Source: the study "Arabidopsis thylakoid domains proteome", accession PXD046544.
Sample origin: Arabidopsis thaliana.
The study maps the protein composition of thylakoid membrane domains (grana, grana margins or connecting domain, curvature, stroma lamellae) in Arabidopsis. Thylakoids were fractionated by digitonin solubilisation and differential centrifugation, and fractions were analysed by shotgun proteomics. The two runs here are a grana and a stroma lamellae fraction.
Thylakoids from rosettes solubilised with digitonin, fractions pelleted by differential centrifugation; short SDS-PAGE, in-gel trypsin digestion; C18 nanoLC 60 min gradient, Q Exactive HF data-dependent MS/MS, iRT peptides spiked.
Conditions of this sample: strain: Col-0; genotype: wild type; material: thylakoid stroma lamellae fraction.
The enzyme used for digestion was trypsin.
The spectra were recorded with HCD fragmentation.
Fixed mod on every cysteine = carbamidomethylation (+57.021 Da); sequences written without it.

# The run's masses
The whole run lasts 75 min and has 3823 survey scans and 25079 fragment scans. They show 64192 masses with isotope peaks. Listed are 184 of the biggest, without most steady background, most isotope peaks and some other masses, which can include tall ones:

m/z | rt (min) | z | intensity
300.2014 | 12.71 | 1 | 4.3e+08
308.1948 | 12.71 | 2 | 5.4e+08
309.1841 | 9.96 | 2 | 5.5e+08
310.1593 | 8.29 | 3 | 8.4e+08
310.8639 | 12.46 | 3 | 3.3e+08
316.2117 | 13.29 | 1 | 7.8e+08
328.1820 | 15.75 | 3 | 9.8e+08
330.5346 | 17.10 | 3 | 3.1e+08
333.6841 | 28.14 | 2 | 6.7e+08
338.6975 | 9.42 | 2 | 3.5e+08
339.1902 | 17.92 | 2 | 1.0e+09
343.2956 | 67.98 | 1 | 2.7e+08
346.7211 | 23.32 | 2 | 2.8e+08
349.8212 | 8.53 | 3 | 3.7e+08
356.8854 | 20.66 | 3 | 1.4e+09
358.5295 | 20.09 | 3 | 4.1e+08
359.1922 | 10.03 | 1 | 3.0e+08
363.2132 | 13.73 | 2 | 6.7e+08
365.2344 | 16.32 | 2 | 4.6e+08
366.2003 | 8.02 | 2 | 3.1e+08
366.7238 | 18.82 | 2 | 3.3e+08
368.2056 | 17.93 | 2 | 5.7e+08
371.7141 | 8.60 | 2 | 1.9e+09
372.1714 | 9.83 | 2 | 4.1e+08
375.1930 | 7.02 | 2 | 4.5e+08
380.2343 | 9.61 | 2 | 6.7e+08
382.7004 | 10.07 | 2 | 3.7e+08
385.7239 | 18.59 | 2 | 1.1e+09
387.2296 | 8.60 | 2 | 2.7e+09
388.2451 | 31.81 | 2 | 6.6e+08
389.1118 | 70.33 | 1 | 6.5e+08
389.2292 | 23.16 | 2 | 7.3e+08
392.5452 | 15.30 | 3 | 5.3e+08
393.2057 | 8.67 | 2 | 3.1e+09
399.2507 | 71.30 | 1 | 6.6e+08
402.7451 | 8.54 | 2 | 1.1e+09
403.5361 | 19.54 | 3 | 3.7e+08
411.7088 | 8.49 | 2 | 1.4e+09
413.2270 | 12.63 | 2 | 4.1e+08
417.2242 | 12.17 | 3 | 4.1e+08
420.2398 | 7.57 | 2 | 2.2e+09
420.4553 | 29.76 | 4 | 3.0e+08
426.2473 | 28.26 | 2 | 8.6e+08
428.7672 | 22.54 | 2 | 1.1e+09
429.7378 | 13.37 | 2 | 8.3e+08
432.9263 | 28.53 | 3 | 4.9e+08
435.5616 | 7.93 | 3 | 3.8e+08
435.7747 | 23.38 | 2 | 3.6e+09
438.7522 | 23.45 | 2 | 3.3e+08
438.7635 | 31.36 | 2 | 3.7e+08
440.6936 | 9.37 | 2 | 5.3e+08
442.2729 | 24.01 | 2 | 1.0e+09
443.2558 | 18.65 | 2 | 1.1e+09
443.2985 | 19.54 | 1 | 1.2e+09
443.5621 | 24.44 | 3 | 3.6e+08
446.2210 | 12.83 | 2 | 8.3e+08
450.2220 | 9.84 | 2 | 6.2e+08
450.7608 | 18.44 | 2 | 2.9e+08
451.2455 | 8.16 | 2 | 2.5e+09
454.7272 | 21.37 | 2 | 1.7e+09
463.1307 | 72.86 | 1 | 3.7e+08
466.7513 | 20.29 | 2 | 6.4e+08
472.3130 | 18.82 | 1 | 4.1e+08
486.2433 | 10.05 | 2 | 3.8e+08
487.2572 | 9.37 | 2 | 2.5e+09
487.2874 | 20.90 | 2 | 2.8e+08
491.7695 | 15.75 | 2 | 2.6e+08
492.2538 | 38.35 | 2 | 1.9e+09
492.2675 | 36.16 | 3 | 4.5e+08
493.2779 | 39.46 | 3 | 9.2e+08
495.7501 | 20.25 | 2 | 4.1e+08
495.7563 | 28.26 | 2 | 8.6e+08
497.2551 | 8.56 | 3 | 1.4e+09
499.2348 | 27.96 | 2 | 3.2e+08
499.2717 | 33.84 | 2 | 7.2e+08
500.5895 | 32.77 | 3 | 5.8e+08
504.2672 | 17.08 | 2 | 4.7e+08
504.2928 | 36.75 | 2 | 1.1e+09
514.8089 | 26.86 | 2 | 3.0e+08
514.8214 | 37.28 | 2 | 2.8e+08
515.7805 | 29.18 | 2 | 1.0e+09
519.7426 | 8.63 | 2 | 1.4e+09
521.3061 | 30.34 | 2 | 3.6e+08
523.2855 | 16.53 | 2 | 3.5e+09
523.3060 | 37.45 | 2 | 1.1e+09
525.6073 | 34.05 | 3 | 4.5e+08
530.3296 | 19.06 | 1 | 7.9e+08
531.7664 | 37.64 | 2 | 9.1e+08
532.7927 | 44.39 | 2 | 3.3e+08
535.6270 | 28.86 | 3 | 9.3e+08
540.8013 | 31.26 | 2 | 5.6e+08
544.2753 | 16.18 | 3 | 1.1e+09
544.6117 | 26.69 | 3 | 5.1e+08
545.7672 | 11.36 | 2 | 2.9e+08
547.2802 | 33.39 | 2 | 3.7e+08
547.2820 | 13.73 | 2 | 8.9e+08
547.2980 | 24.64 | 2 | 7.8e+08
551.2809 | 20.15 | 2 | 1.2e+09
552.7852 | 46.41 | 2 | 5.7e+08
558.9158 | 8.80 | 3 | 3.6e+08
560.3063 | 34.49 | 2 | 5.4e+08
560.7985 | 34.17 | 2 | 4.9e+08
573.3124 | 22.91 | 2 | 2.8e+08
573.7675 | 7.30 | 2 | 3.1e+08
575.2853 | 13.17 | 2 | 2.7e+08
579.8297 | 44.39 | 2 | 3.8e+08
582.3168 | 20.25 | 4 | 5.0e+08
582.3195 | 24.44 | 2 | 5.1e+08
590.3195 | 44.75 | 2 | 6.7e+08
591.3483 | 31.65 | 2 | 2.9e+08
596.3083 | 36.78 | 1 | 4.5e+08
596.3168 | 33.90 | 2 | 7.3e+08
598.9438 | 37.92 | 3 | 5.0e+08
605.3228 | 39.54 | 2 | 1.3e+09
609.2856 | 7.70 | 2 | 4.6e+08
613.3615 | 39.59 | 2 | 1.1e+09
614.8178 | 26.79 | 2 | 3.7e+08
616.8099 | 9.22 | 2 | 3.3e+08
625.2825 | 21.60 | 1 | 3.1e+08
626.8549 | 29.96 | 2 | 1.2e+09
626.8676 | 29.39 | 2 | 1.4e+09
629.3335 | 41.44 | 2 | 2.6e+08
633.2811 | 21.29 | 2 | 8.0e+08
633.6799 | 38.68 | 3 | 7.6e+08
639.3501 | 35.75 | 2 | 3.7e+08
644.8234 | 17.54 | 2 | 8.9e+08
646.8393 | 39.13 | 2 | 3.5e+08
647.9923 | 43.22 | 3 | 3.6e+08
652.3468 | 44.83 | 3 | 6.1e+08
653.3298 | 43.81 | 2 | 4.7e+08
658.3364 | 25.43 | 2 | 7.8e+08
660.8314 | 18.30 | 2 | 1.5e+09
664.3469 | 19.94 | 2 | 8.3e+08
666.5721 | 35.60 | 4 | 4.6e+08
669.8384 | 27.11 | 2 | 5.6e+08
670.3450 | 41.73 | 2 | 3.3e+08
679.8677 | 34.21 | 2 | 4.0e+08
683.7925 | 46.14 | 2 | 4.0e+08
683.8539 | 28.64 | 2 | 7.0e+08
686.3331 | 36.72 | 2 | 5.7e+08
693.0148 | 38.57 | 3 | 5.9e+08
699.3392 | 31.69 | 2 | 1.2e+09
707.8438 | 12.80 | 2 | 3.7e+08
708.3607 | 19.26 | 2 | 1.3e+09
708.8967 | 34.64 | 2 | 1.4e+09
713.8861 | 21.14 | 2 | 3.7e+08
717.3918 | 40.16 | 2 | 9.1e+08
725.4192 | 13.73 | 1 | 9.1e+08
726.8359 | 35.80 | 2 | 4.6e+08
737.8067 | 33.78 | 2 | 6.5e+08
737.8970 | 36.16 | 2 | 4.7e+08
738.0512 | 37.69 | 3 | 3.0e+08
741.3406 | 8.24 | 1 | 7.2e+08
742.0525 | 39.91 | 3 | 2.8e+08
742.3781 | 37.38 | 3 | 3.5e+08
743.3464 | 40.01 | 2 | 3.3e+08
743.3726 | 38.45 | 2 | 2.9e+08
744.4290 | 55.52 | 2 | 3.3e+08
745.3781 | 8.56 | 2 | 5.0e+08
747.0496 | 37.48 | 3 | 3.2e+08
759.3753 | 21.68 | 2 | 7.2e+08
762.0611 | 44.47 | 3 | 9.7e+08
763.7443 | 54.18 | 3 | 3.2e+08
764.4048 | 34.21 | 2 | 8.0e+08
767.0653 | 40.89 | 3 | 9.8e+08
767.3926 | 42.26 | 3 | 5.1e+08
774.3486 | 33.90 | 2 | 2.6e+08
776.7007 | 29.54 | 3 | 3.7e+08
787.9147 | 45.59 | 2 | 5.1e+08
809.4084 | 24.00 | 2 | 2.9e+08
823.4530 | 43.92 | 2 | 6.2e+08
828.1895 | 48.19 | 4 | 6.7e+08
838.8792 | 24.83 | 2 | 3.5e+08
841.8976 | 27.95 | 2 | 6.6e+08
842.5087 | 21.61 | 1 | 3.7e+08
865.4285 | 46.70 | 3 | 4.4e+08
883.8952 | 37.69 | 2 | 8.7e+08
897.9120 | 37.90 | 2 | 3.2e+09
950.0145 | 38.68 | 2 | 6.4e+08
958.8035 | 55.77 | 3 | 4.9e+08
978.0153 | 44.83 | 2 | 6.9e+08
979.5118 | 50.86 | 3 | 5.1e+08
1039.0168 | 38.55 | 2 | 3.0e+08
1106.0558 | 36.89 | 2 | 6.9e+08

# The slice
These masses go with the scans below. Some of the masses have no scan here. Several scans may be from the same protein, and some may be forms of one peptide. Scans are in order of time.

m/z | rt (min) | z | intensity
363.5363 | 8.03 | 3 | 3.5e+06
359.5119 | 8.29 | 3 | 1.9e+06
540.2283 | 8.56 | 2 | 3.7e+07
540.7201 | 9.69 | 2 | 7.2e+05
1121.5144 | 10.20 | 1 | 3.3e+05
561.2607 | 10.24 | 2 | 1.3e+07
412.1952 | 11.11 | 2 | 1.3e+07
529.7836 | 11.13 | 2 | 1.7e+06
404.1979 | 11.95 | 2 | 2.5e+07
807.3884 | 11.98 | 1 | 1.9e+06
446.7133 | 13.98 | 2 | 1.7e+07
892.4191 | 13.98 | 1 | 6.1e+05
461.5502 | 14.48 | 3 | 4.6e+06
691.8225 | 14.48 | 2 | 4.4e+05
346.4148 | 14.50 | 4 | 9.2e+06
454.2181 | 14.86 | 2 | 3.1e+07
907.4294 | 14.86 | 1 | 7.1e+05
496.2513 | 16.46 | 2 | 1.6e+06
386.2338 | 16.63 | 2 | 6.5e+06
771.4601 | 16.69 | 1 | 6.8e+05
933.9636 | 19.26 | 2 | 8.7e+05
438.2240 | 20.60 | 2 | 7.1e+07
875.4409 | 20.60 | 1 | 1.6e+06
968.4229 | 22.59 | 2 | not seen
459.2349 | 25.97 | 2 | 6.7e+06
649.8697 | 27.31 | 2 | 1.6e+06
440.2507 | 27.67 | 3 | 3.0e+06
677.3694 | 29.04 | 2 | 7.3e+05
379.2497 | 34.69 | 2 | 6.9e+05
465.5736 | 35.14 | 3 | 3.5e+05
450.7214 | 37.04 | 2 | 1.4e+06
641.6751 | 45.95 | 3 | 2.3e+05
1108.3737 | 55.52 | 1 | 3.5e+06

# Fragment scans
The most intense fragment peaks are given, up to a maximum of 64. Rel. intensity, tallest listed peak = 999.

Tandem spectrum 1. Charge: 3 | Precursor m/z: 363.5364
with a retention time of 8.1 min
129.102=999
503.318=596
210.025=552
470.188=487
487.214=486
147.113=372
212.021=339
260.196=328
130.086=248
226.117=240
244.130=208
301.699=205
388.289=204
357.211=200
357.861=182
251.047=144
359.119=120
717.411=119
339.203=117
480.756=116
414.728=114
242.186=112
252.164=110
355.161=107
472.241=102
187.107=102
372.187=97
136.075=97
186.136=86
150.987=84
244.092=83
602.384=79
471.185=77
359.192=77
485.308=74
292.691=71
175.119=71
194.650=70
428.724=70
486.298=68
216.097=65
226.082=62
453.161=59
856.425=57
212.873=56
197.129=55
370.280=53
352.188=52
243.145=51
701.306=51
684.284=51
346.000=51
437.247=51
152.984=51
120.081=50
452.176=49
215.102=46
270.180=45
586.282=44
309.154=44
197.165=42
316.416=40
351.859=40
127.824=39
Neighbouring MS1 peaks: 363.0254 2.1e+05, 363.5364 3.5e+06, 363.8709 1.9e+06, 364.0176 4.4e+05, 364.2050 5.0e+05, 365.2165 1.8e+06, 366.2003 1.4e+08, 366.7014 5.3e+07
Ranking:
* KNEDVDKLK (prob. 0.99)
Protein: Light-harvesting complex-like protein 3 isotype 1, chloroplastic (LIL3.1, Q9SYX1)
Fragment matches: 147.11 = y1 | 260.20 = y2 | 388.29 = y3 | 194.65 = y3^2+ | 503.32 = y4 | 252.16 = y4^2+ | 602.38 = y5 | 301.70 = y5^2+ | 717.41 = y6 | 480.76 = y8^2+ | 243.15 = b2 | 372.19 = b3 | 487.21 = b4 | 586.28 = b5 | 701.31 = b6 | 129.10 = y1-H2O | 130.09 = y1-NH3 | 242.19 = y2-H2O | 370.28 = y3-H2O | 186.14 = y3-NH3^2+ | 485.31 = y4-H2O | 486.30 = y4-NH3 | 292.69 = y5-H2O^2+ | 414.73 = y7-H2O^2+ | 472.24 = y8-NH3^2+ | 226.12 = b2-NH3 | 355.16 = b3-NH3 | 470.19 = b4-NH3 | 684.28 = b6-NH3 | 357.86 = precursor-NH3^3+ | 187.11 = internal DV-CO | 215.10 = internal DV | 216.10 = internal NE-CO | 226.08 = internal NE-H2O | 244.09 = internal NE | 244.13 = internal DK | 357.21 = internal DKL | 359.12 = internal NED

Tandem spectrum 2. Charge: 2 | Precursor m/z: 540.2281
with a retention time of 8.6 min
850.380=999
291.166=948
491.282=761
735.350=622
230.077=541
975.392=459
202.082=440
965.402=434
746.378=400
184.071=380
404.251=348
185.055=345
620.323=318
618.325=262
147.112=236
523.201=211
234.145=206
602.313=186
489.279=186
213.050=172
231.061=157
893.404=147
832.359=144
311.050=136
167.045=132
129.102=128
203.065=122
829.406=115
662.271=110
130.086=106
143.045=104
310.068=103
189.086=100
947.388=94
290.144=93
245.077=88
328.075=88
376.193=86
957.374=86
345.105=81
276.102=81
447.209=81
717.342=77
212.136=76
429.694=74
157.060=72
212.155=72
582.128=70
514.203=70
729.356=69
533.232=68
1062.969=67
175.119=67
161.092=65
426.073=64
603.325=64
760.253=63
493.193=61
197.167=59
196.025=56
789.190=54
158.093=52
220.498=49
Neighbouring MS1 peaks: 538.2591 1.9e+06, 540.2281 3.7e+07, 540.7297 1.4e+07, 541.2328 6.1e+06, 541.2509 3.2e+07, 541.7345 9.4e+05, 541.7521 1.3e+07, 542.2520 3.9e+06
Ranking:
* NDDDESLGSK (prob. 0.99)
Protein: Light-harvesting complex-like protein 3 isotype 1, chloroplastic (LIL3.1, Q9SYX1)
Fragment matches: 147.11 = y1 | 234.15 = y2 | 291.17 = y3 | 404.25 = y4 | 491.28 = y5 | 620.32 = y6 | 735.35 = y7 | 850.38 = y8 | 965.40 = y9 | 230.08 = b2 | 345.11 = b3 | 129.10 = y1-H2O | 130.09 = y1-NH3 | 602.31 = y6-H2O | 717.34 = y7-H2O | 947.39 = y9-H2O | 213.05 = b2-NH3 | 328.08 = b3-NH3 | 202.08 = a2 | 203.07 = internal DD-CO | 231.06 = internal DD | 245.08 = internal DE

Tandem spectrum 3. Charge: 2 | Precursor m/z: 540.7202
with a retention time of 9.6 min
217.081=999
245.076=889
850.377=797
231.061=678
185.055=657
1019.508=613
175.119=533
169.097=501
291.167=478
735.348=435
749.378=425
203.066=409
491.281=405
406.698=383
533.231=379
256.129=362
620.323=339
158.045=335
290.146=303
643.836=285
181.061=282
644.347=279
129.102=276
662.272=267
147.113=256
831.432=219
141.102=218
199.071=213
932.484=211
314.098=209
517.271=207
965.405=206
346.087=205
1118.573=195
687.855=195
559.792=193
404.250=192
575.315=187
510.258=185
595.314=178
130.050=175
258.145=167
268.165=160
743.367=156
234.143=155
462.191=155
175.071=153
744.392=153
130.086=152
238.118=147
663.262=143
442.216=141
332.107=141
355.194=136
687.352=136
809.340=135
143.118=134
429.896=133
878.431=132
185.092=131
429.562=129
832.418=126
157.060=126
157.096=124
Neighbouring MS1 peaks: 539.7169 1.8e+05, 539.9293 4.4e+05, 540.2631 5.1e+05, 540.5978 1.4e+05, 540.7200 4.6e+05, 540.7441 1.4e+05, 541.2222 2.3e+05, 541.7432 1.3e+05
Against scan 2, this peptide measures about 0.98 Da heavier. The peaks in common include that scan's y2, y3, y4, y5, y6, y7, y8 and y9. Moved by the same mass: that scan's b2 to 231.06, b3 to 346.09.
Ranking:
* N(deam)DDDESLGSK (prob. 0.98)
Protein: Light-harvesting complex-like protein 3 isotype 1, chloroplastic (LIL3.1, Q9SYX1)
Fragment matches: 147.11 = y1 | 234.14 = y2 | 291.17 = y3 | 404.25 = y4 | 491.28 = y5 | 620.32 = y6 | 735.35 = y7 | 850.38 = y8 | 965.41 = y9 | 231.06 = b2 | 346.09 = b3 | 129.10 = y1-H2O | 130.09 = y1-NH3 | 203.07 = a2 | 258.15 = internal SLG | 314.10 = internal DES-H2O | 332.11 = internal DES

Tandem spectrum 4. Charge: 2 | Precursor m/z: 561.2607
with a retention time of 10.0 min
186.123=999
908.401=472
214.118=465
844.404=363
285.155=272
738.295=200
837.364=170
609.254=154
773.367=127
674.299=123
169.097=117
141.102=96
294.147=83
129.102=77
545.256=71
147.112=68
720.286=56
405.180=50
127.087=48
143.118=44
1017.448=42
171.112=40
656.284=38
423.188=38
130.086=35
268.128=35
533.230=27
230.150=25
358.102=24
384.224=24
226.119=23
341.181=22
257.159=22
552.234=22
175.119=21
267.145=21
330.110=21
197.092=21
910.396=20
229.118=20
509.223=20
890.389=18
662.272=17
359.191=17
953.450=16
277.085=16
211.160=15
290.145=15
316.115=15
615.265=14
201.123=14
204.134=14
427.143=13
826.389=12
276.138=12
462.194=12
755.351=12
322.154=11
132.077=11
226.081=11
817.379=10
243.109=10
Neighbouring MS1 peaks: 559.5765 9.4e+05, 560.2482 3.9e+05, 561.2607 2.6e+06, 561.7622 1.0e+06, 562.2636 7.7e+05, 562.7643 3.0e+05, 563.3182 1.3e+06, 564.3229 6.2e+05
Ranking:
* NVAVEGEEM(ox)K (prob. 0.99)
Protein: Light-harvesting complex-like protein 3 isotype 1, chloroplastic (LIL3.1, Q9SYX1)
Fragment matches: 147.11 = y1 | 294.15 = y2 | 423.19 = y3 | 552.23 = y4 | 609.25 = y5 | 738.30 = y6 | 837.36 = y7 | 908.40 = y8 | 214.12 = b2 | 285.16 = b3 | 384.22 = b4 | 129.10 = y1-H2O | 130.09 = y1-NH3 | 230.15 = y2-CH4SO | 276.14 = y2-H2O | 359.19 = y3-CH4SO | 405.18 = y3-H2O | 545.26 = y5-CH4SO | 674.30 = y6-CH4SO | 720.29 = y6-H2O | 773.37 = y7-CH4SO | 844.40 = y8-CH4SO | 890.39 = y8-H2O | 197.09 = b2-NH3 | 267.15 = b3-H2O | 268.13 = b3-NH3 | 186.12 = a2 | 257.16 = a3 | 143.12 = internal VA-CO | 171.11 = internal VA | 201.12 = internal VE-CO | 229.12 = internal VE | 277.09 = internal EM(ox) | 316.12 = internal EGE

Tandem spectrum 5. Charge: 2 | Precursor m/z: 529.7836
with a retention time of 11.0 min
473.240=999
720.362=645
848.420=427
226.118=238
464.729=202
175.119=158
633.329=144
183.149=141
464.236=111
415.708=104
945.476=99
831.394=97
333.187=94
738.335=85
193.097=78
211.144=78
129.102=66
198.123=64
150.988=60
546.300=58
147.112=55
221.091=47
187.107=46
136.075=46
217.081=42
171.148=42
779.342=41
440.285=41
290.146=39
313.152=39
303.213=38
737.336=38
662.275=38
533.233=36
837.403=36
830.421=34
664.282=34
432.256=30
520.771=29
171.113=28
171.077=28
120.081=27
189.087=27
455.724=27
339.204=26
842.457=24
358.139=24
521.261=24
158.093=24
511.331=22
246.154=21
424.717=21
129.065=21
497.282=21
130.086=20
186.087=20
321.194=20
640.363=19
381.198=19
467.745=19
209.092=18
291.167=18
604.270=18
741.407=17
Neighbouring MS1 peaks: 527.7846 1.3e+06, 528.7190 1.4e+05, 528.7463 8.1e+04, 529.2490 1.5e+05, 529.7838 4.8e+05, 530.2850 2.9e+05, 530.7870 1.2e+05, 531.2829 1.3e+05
Ranking:
* LPQSSNVSAR (prob. 0.99)
Protein: Glutamyl-tRNA reductase 1, chloroplastic (HEMA1, P42804)
Fragment matches: 175.12 = y1 | 246.15 = y2 | 333.19 = y3 | 432.26 = y4 | 546.30 = y5 | 633.33 = y6 | 720.36 = y7 | 848.42 = y8 | 424.72 = y8^2+ | 945.48 = y9 | 473.24 = y9^2+ | 211.14 = b2 | 339.20 = b3 | 158.09 = y1-NH3 | 831.39 = y8-NH3 | 415.71 = y8-H2O^2+ | 464.24 = y9-H2O^2+ | 464.73 = y9-NH3^2+ | 321.19 = b3-H2O | 183.15 = a2 | 187.11 = internal VS | 198.12 = internal PQ-CO | 226.12 = internal PQ | 313.15 = internal PQS

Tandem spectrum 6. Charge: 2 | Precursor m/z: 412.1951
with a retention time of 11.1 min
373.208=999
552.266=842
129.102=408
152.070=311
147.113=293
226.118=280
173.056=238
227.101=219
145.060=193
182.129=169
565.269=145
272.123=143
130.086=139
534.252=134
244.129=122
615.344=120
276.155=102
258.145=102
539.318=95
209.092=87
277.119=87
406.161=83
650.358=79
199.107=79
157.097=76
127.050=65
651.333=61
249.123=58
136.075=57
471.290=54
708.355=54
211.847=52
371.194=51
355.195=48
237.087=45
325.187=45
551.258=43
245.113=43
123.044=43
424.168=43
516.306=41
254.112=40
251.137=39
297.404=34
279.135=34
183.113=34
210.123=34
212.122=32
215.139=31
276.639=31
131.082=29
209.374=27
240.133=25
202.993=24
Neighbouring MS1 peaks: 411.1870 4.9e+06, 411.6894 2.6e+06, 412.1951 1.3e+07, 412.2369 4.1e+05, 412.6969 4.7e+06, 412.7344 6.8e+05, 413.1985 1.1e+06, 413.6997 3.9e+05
Ranking: no peptide assigned

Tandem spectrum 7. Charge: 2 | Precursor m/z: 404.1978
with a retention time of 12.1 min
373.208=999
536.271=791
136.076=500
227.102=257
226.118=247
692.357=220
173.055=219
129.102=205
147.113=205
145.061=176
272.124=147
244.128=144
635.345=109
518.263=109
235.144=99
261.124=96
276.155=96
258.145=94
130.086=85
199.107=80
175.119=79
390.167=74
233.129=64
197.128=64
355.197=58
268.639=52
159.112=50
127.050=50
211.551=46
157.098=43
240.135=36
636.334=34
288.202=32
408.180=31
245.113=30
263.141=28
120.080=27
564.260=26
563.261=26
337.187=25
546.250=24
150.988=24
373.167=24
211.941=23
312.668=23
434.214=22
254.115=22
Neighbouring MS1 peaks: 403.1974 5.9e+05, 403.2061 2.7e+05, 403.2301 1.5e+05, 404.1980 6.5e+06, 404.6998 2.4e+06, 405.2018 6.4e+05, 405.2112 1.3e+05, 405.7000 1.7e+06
Ranking:
* DGVYPEK (prob. 0.99)
Protein: Photosystem I reaction center subunit II-1, chloroplastic (psaD1, Q9S7H1) (or a close relative)
Fragment matches: 147.11 = y1 | 276.16 = y2 | 373.21 = y3 | 536.27 = y4 | 268.64 = y4^2+ | 635.35 = y5 | 692.36 = y6 | 173.06 = b2 | 272.12 = b3 | 129.10 = y1-H2O | 130.09 = y1-NH3 | 258.15 = y2-H2O | 355.20 = y3-H2O | 518.26 = y4-H2O | 254.12 = b3-H2O | 145.06 = a2 | 244.13 = a3 | 157.10 = internal GV | 199.11 = internal PE-CO | 227.10 = internal PE | 233.13 = internal YP-CO | 235.14 = internal VY-CO | 261.12 = internal YP | 263.14 = internal VY | 390.17 = internal YPE | 136.08 = imm Y

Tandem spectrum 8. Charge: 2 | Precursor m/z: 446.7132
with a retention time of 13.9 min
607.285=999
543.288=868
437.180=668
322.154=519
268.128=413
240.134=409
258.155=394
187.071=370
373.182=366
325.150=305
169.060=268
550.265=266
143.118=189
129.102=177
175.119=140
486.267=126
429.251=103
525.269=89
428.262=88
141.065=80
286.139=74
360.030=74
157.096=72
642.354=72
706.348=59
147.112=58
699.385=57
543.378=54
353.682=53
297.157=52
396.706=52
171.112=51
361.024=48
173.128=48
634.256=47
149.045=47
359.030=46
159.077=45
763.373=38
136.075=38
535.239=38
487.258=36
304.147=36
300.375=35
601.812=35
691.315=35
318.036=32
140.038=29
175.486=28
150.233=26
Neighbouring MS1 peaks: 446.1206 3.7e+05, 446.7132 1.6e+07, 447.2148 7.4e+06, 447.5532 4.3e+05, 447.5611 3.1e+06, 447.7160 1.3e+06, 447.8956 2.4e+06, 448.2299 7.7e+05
Ranking:
* EGVGLN(deam)M(ox)R (prob. 0.99)
Protein: Photosystem I reaction center subunit II-1, chloroplastic (psaD1, Q9S7H1) (or a close relative)
Fragment matches: 175.12 = y1 | 322.15 = y2 | 437.18 = y3 | 550.27 = y4 | 607.29 = y5 | 304.15 = y5^2+ | 706.35 = y6 | 353.68 = y6^2+ | 763.37 = y7 | 187.07 = b2 | 286.14 = b3 | 258.16 = y2-CH4SO | 373.18 = y3-CH4SO | 486.27 = y4-CH4SO | 543.29 = y5-CH4SO | 642.35 = y6-CH4SO | 169.06 = b2-H2O | 268.13 = b3-H2O | 325.15 = b4-H2O | 159.08 = a2 | 129.10 = internal GV-CO | 143.12 = internal GL-CO | 157.10 = internal GV | 171.11 = internal GL

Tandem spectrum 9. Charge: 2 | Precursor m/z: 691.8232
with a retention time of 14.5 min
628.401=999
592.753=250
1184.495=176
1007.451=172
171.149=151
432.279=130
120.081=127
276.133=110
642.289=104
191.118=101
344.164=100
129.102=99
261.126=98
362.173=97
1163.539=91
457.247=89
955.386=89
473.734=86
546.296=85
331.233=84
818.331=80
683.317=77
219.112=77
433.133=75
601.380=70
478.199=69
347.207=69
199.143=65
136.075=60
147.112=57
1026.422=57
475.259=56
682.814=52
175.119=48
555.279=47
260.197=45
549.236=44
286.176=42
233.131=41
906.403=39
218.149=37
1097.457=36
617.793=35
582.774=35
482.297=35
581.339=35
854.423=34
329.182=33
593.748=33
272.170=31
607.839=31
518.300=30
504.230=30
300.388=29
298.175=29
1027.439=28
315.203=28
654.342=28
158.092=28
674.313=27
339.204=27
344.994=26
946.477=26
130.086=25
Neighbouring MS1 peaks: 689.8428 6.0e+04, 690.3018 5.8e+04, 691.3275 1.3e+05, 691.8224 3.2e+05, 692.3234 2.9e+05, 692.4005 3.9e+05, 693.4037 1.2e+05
Ranking:
* FAGVTDEEEEKK picked at isotope +1 (prob. 0.90)
Protein: Tocopherol O-methyltransferase, chloroplastic (VTE4, Q9ZSK1)
Fragment matches: 147.11 = y1 | 906.40 = y7 | 1007.45 = y8 | 504.23 = y8^2+ | 1163.54 = y10 | 617.79 = y11^2+ | 219.11 = b2 | 276.13 = b3 | 129.10 = y1-H2O | 130.09 = y1-NH3 | 191.12 = a2 | 682.81 = precursor-NH3^2+ | 120.08 = imm F | 683.32 = precursor-NH3^2+ M+1

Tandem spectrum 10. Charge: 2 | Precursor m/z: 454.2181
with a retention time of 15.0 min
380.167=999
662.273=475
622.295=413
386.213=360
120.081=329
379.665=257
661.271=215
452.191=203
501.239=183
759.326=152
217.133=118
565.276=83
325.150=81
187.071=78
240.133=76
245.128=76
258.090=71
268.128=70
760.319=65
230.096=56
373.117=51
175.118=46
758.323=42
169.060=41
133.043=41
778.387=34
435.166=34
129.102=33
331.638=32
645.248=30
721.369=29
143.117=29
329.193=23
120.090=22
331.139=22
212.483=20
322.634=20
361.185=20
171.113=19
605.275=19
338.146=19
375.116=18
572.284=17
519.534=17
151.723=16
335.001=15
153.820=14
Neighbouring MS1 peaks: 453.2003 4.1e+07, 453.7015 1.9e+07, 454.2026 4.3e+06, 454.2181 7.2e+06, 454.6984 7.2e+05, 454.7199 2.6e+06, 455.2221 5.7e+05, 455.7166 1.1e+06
Compared with scan 8, the neutral mass is about 15.01 Da heavier. Recurring here: scan 8's b2 and y1. Shifted by that mass, divided by the ion's charge: that scan's y3 to 452.19, y4 to 565.28, y5 to 622.30, y6 to 721.37, y6^2+ to 361.19.
Ranking:
* EGVGLNM(diox)R (prob. 0.90)
Protein: Photosystem I reaction center subunit II-1, chloroplastic (psaD1, Q9S7H1) (or a close relative)
Fragment matches: 175.12 = y1 | 338.15 = y2 | 452.19 = y3 | 565.28 = y4 | 622.30 = y5 | 721.37 = y6 | 361.19 = y6^2+ | 778.39 = y7 | 187.07 = b2 | 435.17 = y3-NH3 | 605.28 = y5-NH3 | 169.06 = b2-H2O | 268.13 = b3-H2O | 325.15 = b4-H2O

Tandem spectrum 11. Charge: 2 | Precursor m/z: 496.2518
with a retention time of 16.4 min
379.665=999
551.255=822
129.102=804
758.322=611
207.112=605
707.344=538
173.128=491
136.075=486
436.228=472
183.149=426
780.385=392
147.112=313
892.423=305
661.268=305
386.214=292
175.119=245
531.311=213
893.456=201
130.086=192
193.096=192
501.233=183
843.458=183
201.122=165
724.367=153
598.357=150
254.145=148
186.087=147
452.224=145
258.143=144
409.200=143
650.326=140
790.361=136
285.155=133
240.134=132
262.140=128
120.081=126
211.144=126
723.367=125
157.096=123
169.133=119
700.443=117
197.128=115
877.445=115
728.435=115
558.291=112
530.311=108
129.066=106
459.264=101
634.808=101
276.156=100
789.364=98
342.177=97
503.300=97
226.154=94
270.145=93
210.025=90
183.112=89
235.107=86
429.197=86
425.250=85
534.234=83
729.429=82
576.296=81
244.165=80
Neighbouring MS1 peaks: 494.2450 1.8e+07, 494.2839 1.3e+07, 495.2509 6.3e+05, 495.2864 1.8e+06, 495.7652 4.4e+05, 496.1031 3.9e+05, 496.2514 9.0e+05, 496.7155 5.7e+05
Ranking:
* VGQGVN(deam)GFGR (prob. 0.99)
Protein: Glutamyl-tRNA reductase 1, chloroplastic (HEMA1, P42804) (or a close relative)
Fragment matches: 175.12 = y1 | 436.23 = y4 | 551.26 = y5 | 650.33 = y6 | 707.34 = y7 | 892.42 = y9 | 157.10 = b2 | 285.16 = b3 | 342.18 = b4 | 534.23 = y5-NH3 | 129.10 = a2 | 120.08 = imm F

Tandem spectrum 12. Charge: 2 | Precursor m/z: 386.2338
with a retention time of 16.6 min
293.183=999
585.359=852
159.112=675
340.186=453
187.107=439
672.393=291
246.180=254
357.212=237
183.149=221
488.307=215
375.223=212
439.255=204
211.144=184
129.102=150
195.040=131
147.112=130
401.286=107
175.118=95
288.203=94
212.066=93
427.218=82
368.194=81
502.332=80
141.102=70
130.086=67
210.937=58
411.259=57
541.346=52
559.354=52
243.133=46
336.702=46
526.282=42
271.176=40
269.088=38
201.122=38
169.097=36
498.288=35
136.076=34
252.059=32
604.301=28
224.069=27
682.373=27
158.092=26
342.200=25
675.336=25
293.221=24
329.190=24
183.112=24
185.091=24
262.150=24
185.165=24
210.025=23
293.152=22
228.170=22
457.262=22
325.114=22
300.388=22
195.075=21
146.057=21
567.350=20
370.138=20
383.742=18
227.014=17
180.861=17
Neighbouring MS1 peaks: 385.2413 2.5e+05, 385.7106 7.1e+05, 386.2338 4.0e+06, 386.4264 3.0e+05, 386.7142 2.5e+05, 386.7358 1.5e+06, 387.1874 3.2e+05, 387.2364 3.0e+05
Ranking:
* VSPIEVK (prob. 0.99)
Protein: Photosystem I reaction center subunit II-1, chloroplastic (psaD1, Q9S7H1) (or a close relative)
Fragment matches: 147.11 = y1 | 246.18 = y2 | 375.22 = y3 | 488.31 = y4 | 585.36 = y5 | 293.18 = y5^2+ | 672.39 = y6 | 336.70 = y6^2+ | 187.11 = b2 | 526.28 = b5 | 129.10 = y1-H2O | 130.09 = y1-NH3 | 228.17 = y2-H2O | 357.21 = y3-H2O | 567.35 = y5-H2O | 169.10 = b2-H2O | 159.11 = a2 | 498.29 = a5 | 183.15 = internal PI-CO | 185.09 = internal SP | 211.14 = internal PI | 243.13 = internal IE | 340.19 = internal PIE | 342.20 = internal IEV | 427.22 = internal SPIE | 439.26 = internal PIEV

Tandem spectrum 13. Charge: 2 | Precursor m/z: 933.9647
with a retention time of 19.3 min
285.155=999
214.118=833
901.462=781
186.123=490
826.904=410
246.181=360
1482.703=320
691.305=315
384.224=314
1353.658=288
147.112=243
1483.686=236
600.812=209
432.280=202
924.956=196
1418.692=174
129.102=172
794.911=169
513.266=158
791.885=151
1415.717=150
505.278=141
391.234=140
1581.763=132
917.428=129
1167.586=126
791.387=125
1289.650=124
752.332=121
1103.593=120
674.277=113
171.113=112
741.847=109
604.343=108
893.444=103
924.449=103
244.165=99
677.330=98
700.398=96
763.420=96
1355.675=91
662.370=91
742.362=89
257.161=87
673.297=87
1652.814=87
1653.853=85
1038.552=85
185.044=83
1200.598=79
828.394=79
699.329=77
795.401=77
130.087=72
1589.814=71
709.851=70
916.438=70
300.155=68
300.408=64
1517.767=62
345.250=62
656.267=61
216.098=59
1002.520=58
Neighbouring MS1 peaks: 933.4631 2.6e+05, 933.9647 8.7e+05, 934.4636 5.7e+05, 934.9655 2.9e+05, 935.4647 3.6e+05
Ranking:
* NVAVEGEEM(ox)KTTESVVK picked at isotope +1 (prob. 0.99)
Protein: Light-harvesting complex-like protein 3 isotype 1, chloroplastic (LIL3.1, Q9SYX1)
Fragment matches: 147.11 = y1 | 246.18 = y2 | 345.25 = y3 | 432.28 = y4 | 662.37 = y6 | 763.42 = y7 | 1038.55 = y9 | 1167.59 = y10 | 1353.66 = y12 | 677.33 = y12^2+ | 1482.70 = y13 | 741.85 = y13^2+ | 1581.76 = y14 | 791.39 = y14^2+ | 1652.81 = y15 | 826.90 = y15^2+ | 214.12 = b2 | 285.16 = b3 | 384.22 = b4 | 513.27 = b5 | 699.33 = b7 | 129.10 = y1-H2O | 130.09 = y1-NH3 | 1103.59 = y10-CH4SO | 1289.65 = y12-CH4SO | 1418.69 = y13-CH4SO | 709.85 = y13-CH4SO^2+ | 1517.77 = y14-CH4SO | 794.91 = y15-CH4SO^2+ | 752.33 = b14-H2O^2+ | 186.12 = a2 | 257.16 = a3 | 901.46 = precursor-CH4SO^2+ | 924.45 = precursor-H2O^2+ | 924.96 = precursor-NH3^2+ | 171.11 = internal VA | 300.16 = internal AVE | 791.89 = y14^2+ M+1

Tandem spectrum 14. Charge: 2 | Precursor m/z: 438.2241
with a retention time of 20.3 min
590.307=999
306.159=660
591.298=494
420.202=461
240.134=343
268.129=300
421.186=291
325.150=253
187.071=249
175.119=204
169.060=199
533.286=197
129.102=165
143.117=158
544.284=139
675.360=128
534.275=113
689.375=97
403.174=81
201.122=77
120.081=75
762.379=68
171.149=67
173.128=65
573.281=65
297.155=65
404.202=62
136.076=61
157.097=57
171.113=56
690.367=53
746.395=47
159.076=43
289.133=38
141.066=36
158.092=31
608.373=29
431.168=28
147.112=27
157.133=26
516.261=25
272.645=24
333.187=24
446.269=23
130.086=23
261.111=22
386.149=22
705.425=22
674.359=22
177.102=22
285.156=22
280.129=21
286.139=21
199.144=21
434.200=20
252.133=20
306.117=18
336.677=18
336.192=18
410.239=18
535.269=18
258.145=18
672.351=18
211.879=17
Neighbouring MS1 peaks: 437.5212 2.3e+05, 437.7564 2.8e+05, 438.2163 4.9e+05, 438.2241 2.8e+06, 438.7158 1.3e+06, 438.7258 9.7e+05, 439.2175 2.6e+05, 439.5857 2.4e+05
Against scan 10, this peptide measures about 31.99 Da lighter. Recurring here: scan 10's b2 and y1. Shifted by that mass: scan 10's y2 to 306.16, y3 to 420.20, y4 to 533.29, y5 to 590.31, y6 to 689.38.
Ranking:
* EGVGLNMR (prob. 0.99)
Protein: Photosystem I reaction center subunit II-1, chloroplastic (psaD1, Q9S7H1) (or a close relative)
Fragment matches: 175.12 = y1 | 306.16 = y2 | 420.20 = y3 | 533.29 = y4 | 590.31 = y5 | 689.38 = y6 | 746.40 = y7 | 187.07 = b2 | 286.14 = b3 | 158.09 = y1-NH3 | 289.13 = y2-NH3 | 403.17 = y3-NH3 | 516.26 = y4-NH3 | 573.28 = y5-NH3 | 672.35 = y6-NH3 | 336.68 = y6-NH3^2+ | 169.06 = b2-H2O | 268.13 = b3-H2O | 325.15 = b4-H2O | 159.08 = a2 | 258.15 = a3 | 129.10 = internal GV-CO | 143.12 = internal GL-CO | 157.10 = internal GV | 171.11 = internal GL | 285.16 = internal GLN

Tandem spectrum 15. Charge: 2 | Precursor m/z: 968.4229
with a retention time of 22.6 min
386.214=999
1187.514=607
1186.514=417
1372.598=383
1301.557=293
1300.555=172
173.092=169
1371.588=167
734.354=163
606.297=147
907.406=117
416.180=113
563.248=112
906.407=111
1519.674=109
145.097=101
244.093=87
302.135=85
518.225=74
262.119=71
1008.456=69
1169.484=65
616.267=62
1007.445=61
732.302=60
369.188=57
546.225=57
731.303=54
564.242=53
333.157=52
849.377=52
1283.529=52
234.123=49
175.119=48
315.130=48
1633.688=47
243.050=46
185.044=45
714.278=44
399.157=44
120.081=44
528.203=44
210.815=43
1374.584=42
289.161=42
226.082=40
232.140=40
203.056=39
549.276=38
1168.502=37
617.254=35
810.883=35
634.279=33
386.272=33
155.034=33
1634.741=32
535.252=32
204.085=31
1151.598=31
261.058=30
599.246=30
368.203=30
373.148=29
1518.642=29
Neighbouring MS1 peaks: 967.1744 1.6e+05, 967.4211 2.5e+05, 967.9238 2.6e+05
Ranking: unknown

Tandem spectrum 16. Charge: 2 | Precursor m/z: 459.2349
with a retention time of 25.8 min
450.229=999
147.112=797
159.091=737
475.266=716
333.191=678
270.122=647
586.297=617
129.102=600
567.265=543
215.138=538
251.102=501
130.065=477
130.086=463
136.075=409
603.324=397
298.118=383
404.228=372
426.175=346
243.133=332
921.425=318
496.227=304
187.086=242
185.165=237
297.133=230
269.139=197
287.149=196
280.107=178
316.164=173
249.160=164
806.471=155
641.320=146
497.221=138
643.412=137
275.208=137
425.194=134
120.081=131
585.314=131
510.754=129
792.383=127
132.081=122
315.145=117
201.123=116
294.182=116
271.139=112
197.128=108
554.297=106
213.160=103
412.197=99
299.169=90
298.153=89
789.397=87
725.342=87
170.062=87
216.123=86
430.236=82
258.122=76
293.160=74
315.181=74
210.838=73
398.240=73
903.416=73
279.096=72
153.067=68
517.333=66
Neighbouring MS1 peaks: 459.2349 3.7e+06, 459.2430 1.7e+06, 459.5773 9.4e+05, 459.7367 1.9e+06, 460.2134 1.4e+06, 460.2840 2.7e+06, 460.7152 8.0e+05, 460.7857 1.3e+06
Ranking:
* QWQAAWK (prob. 0.99)
Protein: Light-harvesting complex-like protein 3 isotype 1, chloroplastic (LIL3.1, Q9SYX1) (or a close relative)
Fragment matches: 147.11 = y1 | 333.19 = y2 | 404.23 = y3 | 475.27 = y4 | 603.32 = y5 | 789.40 = y6 | 315.15 = b2 | 129.10 = y1-H2O | 130.09 = y1-NH3 | 315.18 = y2-H2O | 316.16 = y2-NH3 | 586.30 = y5-NH3 | 297.13 = b2-H2O | 298.12 = b2-NH3 | 425.19 = b3-H2O | 426.18 = b3-NH3 | 496.23 = b4-H2O | 567.27 = b5-H2O | 287.15 = a2 | 450.23 = precursor-H2O^2+ | 258.12 = internal AW | 271.14 = internal QAA | 159.09 = imm W

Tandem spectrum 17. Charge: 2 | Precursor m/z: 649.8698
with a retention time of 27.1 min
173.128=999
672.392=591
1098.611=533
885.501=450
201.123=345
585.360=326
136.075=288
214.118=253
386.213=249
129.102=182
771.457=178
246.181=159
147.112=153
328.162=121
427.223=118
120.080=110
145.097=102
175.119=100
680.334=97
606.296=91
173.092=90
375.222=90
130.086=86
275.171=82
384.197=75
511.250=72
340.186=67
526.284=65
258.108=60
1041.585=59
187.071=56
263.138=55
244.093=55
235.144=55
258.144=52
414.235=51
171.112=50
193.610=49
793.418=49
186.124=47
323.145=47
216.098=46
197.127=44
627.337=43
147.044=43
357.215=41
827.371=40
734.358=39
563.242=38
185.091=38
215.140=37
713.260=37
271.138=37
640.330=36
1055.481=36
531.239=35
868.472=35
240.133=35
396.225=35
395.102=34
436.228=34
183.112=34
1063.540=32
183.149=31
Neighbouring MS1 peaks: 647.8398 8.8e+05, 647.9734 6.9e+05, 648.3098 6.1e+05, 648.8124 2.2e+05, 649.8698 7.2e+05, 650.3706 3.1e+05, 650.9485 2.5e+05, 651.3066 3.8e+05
Compared with scan 12, the neutral mass is about 527.27 Da heavier. The peaks in common include that scan's y1, y2, y3, y5 and y6.
Ranking:
* SIGK(fo)NVSPIEVK (prob. 0.90)
Protein: Photosystem I reaction center subunit II-1, chloroplastic (psaD1, Q9S7H1) (or a close relative)
Fragment matches: 147.11 = y1 | 246.18 = y2 | 375.22 = y3 | 585.36 = y5 | 672.39 = y6 | 771.46 = y7 | 885.50 = y8 | 1041.59 = y9 | 1098.61 = y10 | 201.12 = b2 | 258.14 = b3 | 414.24 = b4 | 129.10 = y1-H2O | 130.09 = y1-NH3 | 357.22 = y3-H2O | 868.47 = y8-NH3 | 183.11 = b2-H2O | 240.13 = b3-H2O | 396.23 = b4-H2O | 511.25 = b5-NH3 | 793.42 = b8-H2O | 173.13 = a2 | 171.11 = internal IG | 185.09 = internal SP | 186.12 = internal GK(fo)-CO | 214.12 = internal GK(fo) | 271.14 = internal K(fo)N | 328.16 = internal GK(fo)N | 340.19 = internal PIE

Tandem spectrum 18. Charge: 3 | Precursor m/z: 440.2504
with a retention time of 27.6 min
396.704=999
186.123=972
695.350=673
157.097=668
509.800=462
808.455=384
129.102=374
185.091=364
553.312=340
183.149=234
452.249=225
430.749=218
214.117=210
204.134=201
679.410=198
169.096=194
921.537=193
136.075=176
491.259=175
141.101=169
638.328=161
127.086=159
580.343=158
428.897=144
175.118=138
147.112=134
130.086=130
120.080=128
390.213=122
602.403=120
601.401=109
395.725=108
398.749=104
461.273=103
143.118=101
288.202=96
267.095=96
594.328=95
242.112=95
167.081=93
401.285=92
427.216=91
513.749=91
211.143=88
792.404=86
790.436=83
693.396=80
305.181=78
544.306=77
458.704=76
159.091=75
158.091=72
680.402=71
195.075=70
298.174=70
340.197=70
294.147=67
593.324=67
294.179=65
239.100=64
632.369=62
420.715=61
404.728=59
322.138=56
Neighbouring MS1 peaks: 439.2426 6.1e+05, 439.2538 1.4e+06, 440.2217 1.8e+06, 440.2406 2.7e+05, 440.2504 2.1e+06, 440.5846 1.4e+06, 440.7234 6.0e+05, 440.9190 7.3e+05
Ranking:
* NVSPIEVKFTGK (prob. 0.99)
Protein: Photosystem I reaction center subunit II-1, chloroplastic (psaD1, Q9S7H1) (or a close relative)
Fragment matches: 147.11 = y1 | 204.13 = y2 | 305.18 = y3 | 452.25 = y4 | 580.34 = y5 | 679.41 = y6 | 808.46 = y7 | 404.73 = y7^2+ | 921.54 = y8 | 461.27 = y8^2+ | 509.80 = y9^2+ | 553.31 = y10^2+ | 214.12 = b2 | 129.10 = y1-H2O | 130.09 = y1-NH3 | 790.44 = y7-H2O | 395.73 = y7-H2O^2+ | 544.31 = y10-H2O^2+ | 186.12 = a2 | 298.17 = internal SPI | 427.22 = internal SPIE | 120.08 = imm F
Probably co-isolated: SPGFTWGK, 2+, precursor 440.22. Ions: 185.09 = b2 | 242.11 = b3 | 390.21 = y3 | 491.26 = y4 | 638.33 = y5 | 695.35 = y6 | 792.40 = y7

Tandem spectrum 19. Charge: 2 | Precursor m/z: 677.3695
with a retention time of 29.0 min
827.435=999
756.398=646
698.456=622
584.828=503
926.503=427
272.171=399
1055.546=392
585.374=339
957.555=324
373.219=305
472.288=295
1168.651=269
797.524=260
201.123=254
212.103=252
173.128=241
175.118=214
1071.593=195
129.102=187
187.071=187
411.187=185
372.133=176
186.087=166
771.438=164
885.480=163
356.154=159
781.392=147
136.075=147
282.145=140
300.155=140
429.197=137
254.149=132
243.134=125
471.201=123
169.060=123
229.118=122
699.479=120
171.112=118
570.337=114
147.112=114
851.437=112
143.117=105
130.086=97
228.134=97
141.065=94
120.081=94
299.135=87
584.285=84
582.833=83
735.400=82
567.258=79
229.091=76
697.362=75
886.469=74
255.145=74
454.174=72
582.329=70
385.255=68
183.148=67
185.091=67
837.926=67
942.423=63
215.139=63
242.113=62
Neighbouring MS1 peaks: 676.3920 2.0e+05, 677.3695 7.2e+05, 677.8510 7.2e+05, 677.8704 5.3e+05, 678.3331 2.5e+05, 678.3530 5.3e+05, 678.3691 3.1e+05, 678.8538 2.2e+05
Ranking:
* ANPNCVLIVTPR (prob. 0.99)
Protein: hypothetical protein (AT9943_LOCUS13278, A0A7G2EVQ0)
Fragment matches: 175.12 = y1 | 272.17 = y2 | 373.22 = y3 | 472.29 = y4 | 585.37 = y5 | 698.46 = y6 | 797.52 = y7 | 957.56 = y8 | 1071.59 = y9 | 1168.65 = y10 | 584.83 = y10^2+ | 186.09 = b2 | 169.06 = b2-NH3 | 255.15 = a3 | 372.13 = internal PNC | 471.20 = internal PNCV | 584.29 = internal PNCVL

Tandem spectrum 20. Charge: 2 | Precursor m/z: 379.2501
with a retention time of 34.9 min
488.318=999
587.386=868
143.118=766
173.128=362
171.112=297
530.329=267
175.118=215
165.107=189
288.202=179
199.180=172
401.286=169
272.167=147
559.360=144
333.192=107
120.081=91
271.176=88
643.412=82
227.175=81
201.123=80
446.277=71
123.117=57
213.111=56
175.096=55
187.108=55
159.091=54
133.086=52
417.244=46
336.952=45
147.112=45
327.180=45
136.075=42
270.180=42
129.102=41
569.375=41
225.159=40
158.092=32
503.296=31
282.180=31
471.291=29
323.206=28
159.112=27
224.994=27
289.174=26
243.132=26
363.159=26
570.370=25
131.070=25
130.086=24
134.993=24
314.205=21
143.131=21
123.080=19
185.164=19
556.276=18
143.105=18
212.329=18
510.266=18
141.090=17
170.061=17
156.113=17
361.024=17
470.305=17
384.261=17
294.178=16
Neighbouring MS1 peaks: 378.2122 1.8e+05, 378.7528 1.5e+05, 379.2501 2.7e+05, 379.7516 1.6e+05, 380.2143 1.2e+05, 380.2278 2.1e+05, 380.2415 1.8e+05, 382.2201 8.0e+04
Ranking:
* GLVSLLR (prob. 0.95)
Protein: Tocopherol O-methyltransferase, chloroplastic (VTE4, Q9ZSK1) (or a close relative)
Fragment matches: 175.12 = y1 | 288.20 = y2 | 401.29 = y3 | 488.32 = y4 | 587.39 = y5 | 171.11 = b2 | 270.18 = b3 | 158.09 = y1-NH3 | 271.18 = y2-NH3 | 384.26 = y3-NH3 | 470.31 = y4-H2O | 471.29 = y4-NH3 | 569.38 = y5-H2O | 143.12 = a2 | 159.11 = internal VS-CO | 173.13 = internal SL-CO | 187.11 = internal VS | 199.18 = internal LL-CO | 201.12 = internal SL | 227.18 = internal LL | 314.21 = internal SLL

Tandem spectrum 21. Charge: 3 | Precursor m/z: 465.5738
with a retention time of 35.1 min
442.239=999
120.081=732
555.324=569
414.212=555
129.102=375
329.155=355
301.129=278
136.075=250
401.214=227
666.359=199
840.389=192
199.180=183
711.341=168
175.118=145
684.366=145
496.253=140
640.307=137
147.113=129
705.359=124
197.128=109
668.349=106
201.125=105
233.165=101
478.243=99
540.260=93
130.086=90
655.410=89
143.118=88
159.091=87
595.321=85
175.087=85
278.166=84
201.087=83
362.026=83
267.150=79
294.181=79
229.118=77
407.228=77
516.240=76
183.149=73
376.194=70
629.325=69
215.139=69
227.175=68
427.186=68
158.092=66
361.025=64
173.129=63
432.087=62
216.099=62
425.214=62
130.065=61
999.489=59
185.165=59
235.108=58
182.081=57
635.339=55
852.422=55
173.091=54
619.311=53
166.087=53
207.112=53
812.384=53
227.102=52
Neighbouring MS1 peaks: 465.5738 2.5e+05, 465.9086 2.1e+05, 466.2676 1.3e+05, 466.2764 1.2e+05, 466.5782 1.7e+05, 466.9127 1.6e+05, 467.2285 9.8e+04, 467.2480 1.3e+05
Ranking:
* YHLPEAELLN(-nh3)GR (prob. 0.75)
Protein: Light-harvesting complex-like protein 3 isotype 1, chloroplastic (LIL3.1, Q9SYX1) (or a close relative), if the peptide is right
Fragment matches: 175.12 = y1 | 329.16 = y3 | 442.24 = y4 | 555.32 = y5 | 278.17 = y5^2+ | 684.37 = y6 | 301.13 = b2 | 414.21 = b3 | 640.31 = b5 | 711.34 = b6 | 840.39 = b7 | 158.09 = y1-NH3 | 425.21 = y4-NH3 | 666.36 = y6-H2O | 173.09 = internal EA-CO | 199.18 = internal LL-CO | 201.09 = internal EA | 227.10 = internal PE | 227.18 = internal LL | 136.08 = imm Y

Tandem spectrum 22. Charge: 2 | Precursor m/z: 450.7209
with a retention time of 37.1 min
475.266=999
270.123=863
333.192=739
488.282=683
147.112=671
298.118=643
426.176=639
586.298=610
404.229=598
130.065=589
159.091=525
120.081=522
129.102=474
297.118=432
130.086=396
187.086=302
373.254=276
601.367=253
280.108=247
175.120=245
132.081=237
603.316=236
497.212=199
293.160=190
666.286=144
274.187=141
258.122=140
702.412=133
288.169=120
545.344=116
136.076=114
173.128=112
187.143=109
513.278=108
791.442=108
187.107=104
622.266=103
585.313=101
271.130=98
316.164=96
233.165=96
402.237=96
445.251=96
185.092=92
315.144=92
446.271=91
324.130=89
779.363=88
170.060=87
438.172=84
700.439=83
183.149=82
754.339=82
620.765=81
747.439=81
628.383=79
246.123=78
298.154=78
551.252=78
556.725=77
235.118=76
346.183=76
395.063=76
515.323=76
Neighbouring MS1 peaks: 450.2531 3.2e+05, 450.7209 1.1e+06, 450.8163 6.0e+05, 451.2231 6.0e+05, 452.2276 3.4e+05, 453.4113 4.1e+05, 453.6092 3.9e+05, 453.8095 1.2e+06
Against scan 16, this peptide measures about 17.03 Da lighter. Shared peaks include that scan's y1, y2, y3 and y4. Moved by the same mass: scan 16's b2 to 298.12.
Ranking:
* (pyro)-QWQAAWK (prob. 0.99)
Protein: Light-harvesting complex-like protein 3 isotype 1, chloroplastic (LIL3.1, Q9SYX1) (or a close relative)
Fragment matches: 147.11 = y1 | 333.19 = y2 | 404.23 = y3 | 475.27 = y4 | 298.12 = b2 | 426.18 = b3 | 497.21 = b4 | 129.10 = y1-H2O | 130.09 = y1-NH3 | 316.16 = y2-NH3 | 586.30 = y5-NH3 | 280.11 = b2-H2O | 270.12 = a2 | 258.12 = internal AW | 315.14 = internal WQ | 159.09 = imm W

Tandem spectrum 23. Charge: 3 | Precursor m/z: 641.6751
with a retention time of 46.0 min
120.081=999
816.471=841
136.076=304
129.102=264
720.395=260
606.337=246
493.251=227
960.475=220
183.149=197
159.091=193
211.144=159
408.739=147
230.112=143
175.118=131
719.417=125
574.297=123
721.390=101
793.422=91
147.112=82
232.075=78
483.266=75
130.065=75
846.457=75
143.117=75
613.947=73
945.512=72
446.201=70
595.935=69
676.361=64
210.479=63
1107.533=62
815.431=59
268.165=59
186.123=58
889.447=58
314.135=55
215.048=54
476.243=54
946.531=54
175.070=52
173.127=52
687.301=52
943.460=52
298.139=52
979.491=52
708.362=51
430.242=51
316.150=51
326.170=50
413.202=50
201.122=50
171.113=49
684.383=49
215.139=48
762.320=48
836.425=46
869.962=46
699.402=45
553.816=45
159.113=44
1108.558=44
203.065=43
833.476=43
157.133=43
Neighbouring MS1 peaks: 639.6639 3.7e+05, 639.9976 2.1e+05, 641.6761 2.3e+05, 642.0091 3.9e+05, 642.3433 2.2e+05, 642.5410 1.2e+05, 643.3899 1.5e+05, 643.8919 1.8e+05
Ranking:
* DSLAKPYNAFPLIGFNR (prob. 0.99)
Protein: hypothetical protein (AT9943_LOCUS13278, A0A7G2EVQ0)
Fragment matches: 175.12 = y1 | 493.25 = y4 | 606.34 = y5 | 719.42 = y6 | 816.47 = y7 | 408.74 = y7^2+ | 203.07 = b2 | 316.15 = b3 | 889.45 = b8 | 960.48 = b9 | 1107.53 = b10 | 298.14 = b3-H2O | 943.46 = b9-NH3 | 175.07 = a2 | 143.12 = internal IG-CO | 171.11 = internal IG | 173.13 = internal SL-CO | 183.15 = internal PL-CO | 201.12 = internal SL | 211.14 = internal PL | 446.20 = internal PYNA | 120.08 = imm F | 136.08 = imm Y

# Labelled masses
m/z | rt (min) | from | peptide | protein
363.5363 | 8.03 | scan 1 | KNEDVDKLK | LIL3.1
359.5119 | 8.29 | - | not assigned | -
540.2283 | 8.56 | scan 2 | NDDDESLGSK | LIL3.1
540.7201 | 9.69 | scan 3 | N(deam)DDDESLGSK | LIL3.1
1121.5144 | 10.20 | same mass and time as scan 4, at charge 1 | NVAVEGEEM(ox)K | LIL3.1
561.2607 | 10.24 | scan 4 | NVAVEGEEM(ox)K | LIL3.1
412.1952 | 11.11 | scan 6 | not assigned | -
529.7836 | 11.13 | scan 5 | LPQSSNVSAR | HEMA1
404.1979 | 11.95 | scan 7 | DGVYPEK | psaD1 (or a close relative)
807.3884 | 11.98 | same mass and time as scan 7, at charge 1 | DGVYPEK | psaD1 (or a close relative)
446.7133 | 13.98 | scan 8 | EGVGLN(deam)M(ox)R | psaD1 (or a close relative)
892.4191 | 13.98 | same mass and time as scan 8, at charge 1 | EGVGLN(deam)M(ox)R | psaD1 (or a close relative)
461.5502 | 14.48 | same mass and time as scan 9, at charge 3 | FAGVTDEEEEKK picked at isotope +1 | VTE4
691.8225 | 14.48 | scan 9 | FAGVTDEEEEKK picked at isotope +1 | VTE4
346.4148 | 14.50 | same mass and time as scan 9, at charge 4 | FAGVTDEEEEKK picked at isotope +1 | VTE4
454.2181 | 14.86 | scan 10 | EGVGLNM(diox)R | psaD1 (or a close relative)
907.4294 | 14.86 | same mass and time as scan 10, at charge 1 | EGVGLNM(diox)R | psaD1 (or a close relative)
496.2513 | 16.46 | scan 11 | VGQGVN(deam)GFGR | HEMA1 (or a close relative)
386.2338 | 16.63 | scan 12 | VSPIEVK | psaD1 (or a close relative)
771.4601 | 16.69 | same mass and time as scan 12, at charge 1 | VSPIEVK | psaD1 (or a close relative)
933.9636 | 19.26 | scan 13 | NVAVEGEEM(ox)KTTESVVK picked at isotope +1 | LIL3.1
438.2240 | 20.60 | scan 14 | EGVGLNMR | psaD1 (or a close relative)
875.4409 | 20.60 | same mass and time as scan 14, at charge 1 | EGVGLNMR | psaD1 (or a close relative)
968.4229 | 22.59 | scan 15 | not assigned | -
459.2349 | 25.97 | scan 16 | QWQAAWK | LIL3.1 (or a close relative)
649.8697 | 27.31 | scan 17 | SIGK(fo)NVSPIEVK | psaD1 (or a close relative)
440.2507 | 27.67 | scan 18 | NVSPIEVKFTGK | psaD1 (or a close relative)
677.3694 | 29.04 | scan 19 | ANPNCVLIVTPR | hypothetical protein (A0A7G2EVQ0)
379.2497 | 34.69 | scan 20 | GLVSLLR | VTE4 (or a close relative)
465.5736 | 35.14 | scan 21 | YHLPEAELLN(-nh3)GR (uncertain) | LIL3.1 (or a close relative), if the peptide is right
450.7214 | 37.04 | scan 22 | (pyro)-QWQAAWK | LIL3.1 (or a close relative)
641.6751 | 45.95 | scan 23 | DSLAKPYNAFPLIGFNR | hypothetical protein (A0A7G2EVQ0)
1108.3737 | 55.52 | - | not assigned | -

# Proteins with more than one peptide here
- Scans 1, 2, 3, 4, 13, 16 and 22: 5 peptides of Light-harvesting complex-like protein 3 isotype 1, chloroplastic (LIL3.1, Q9SYX1). These scans cover residues 85-101, 224-232 and 244-260 of its 262 residues. 1 of the peptides could also come from a close relative. Scan 21 may belong here too.
- Scans 5 and 11: 2 peptides of Glutamyl-tRNA reductase 1, chloroplastic (HEMA1, P42804). These scans cover residues 221-230 and 271-280 of its 543 residues. 1 of the peptides could also come from a close relative.
- Scans 7, 8, 10, 12, 14, 17 and 18: 5 peptides of Photosystem I reaction center subunit II-1, chloroplastic (psaD1, Q9S7H1). These scans cover residues 168-174 and 180-203 of its 208 residues. Each could also come from a close relative.
- Scans 9 and 20: 2 peptides of Tocopherol O-methyltransferase, chloroplastic (VTE4, Q9ZSK1). These scans cover residues 115-126 and 307-313 of its 348 residues. 1 of the peptides could also come from a close relative.
- Scans 19 and 23: 2 peptides of hypothetical protein (AT9943_LOCUS13278, A0A7G2EVQ0). These scans cover residues 189-205 and 459-470 of its 521 residues.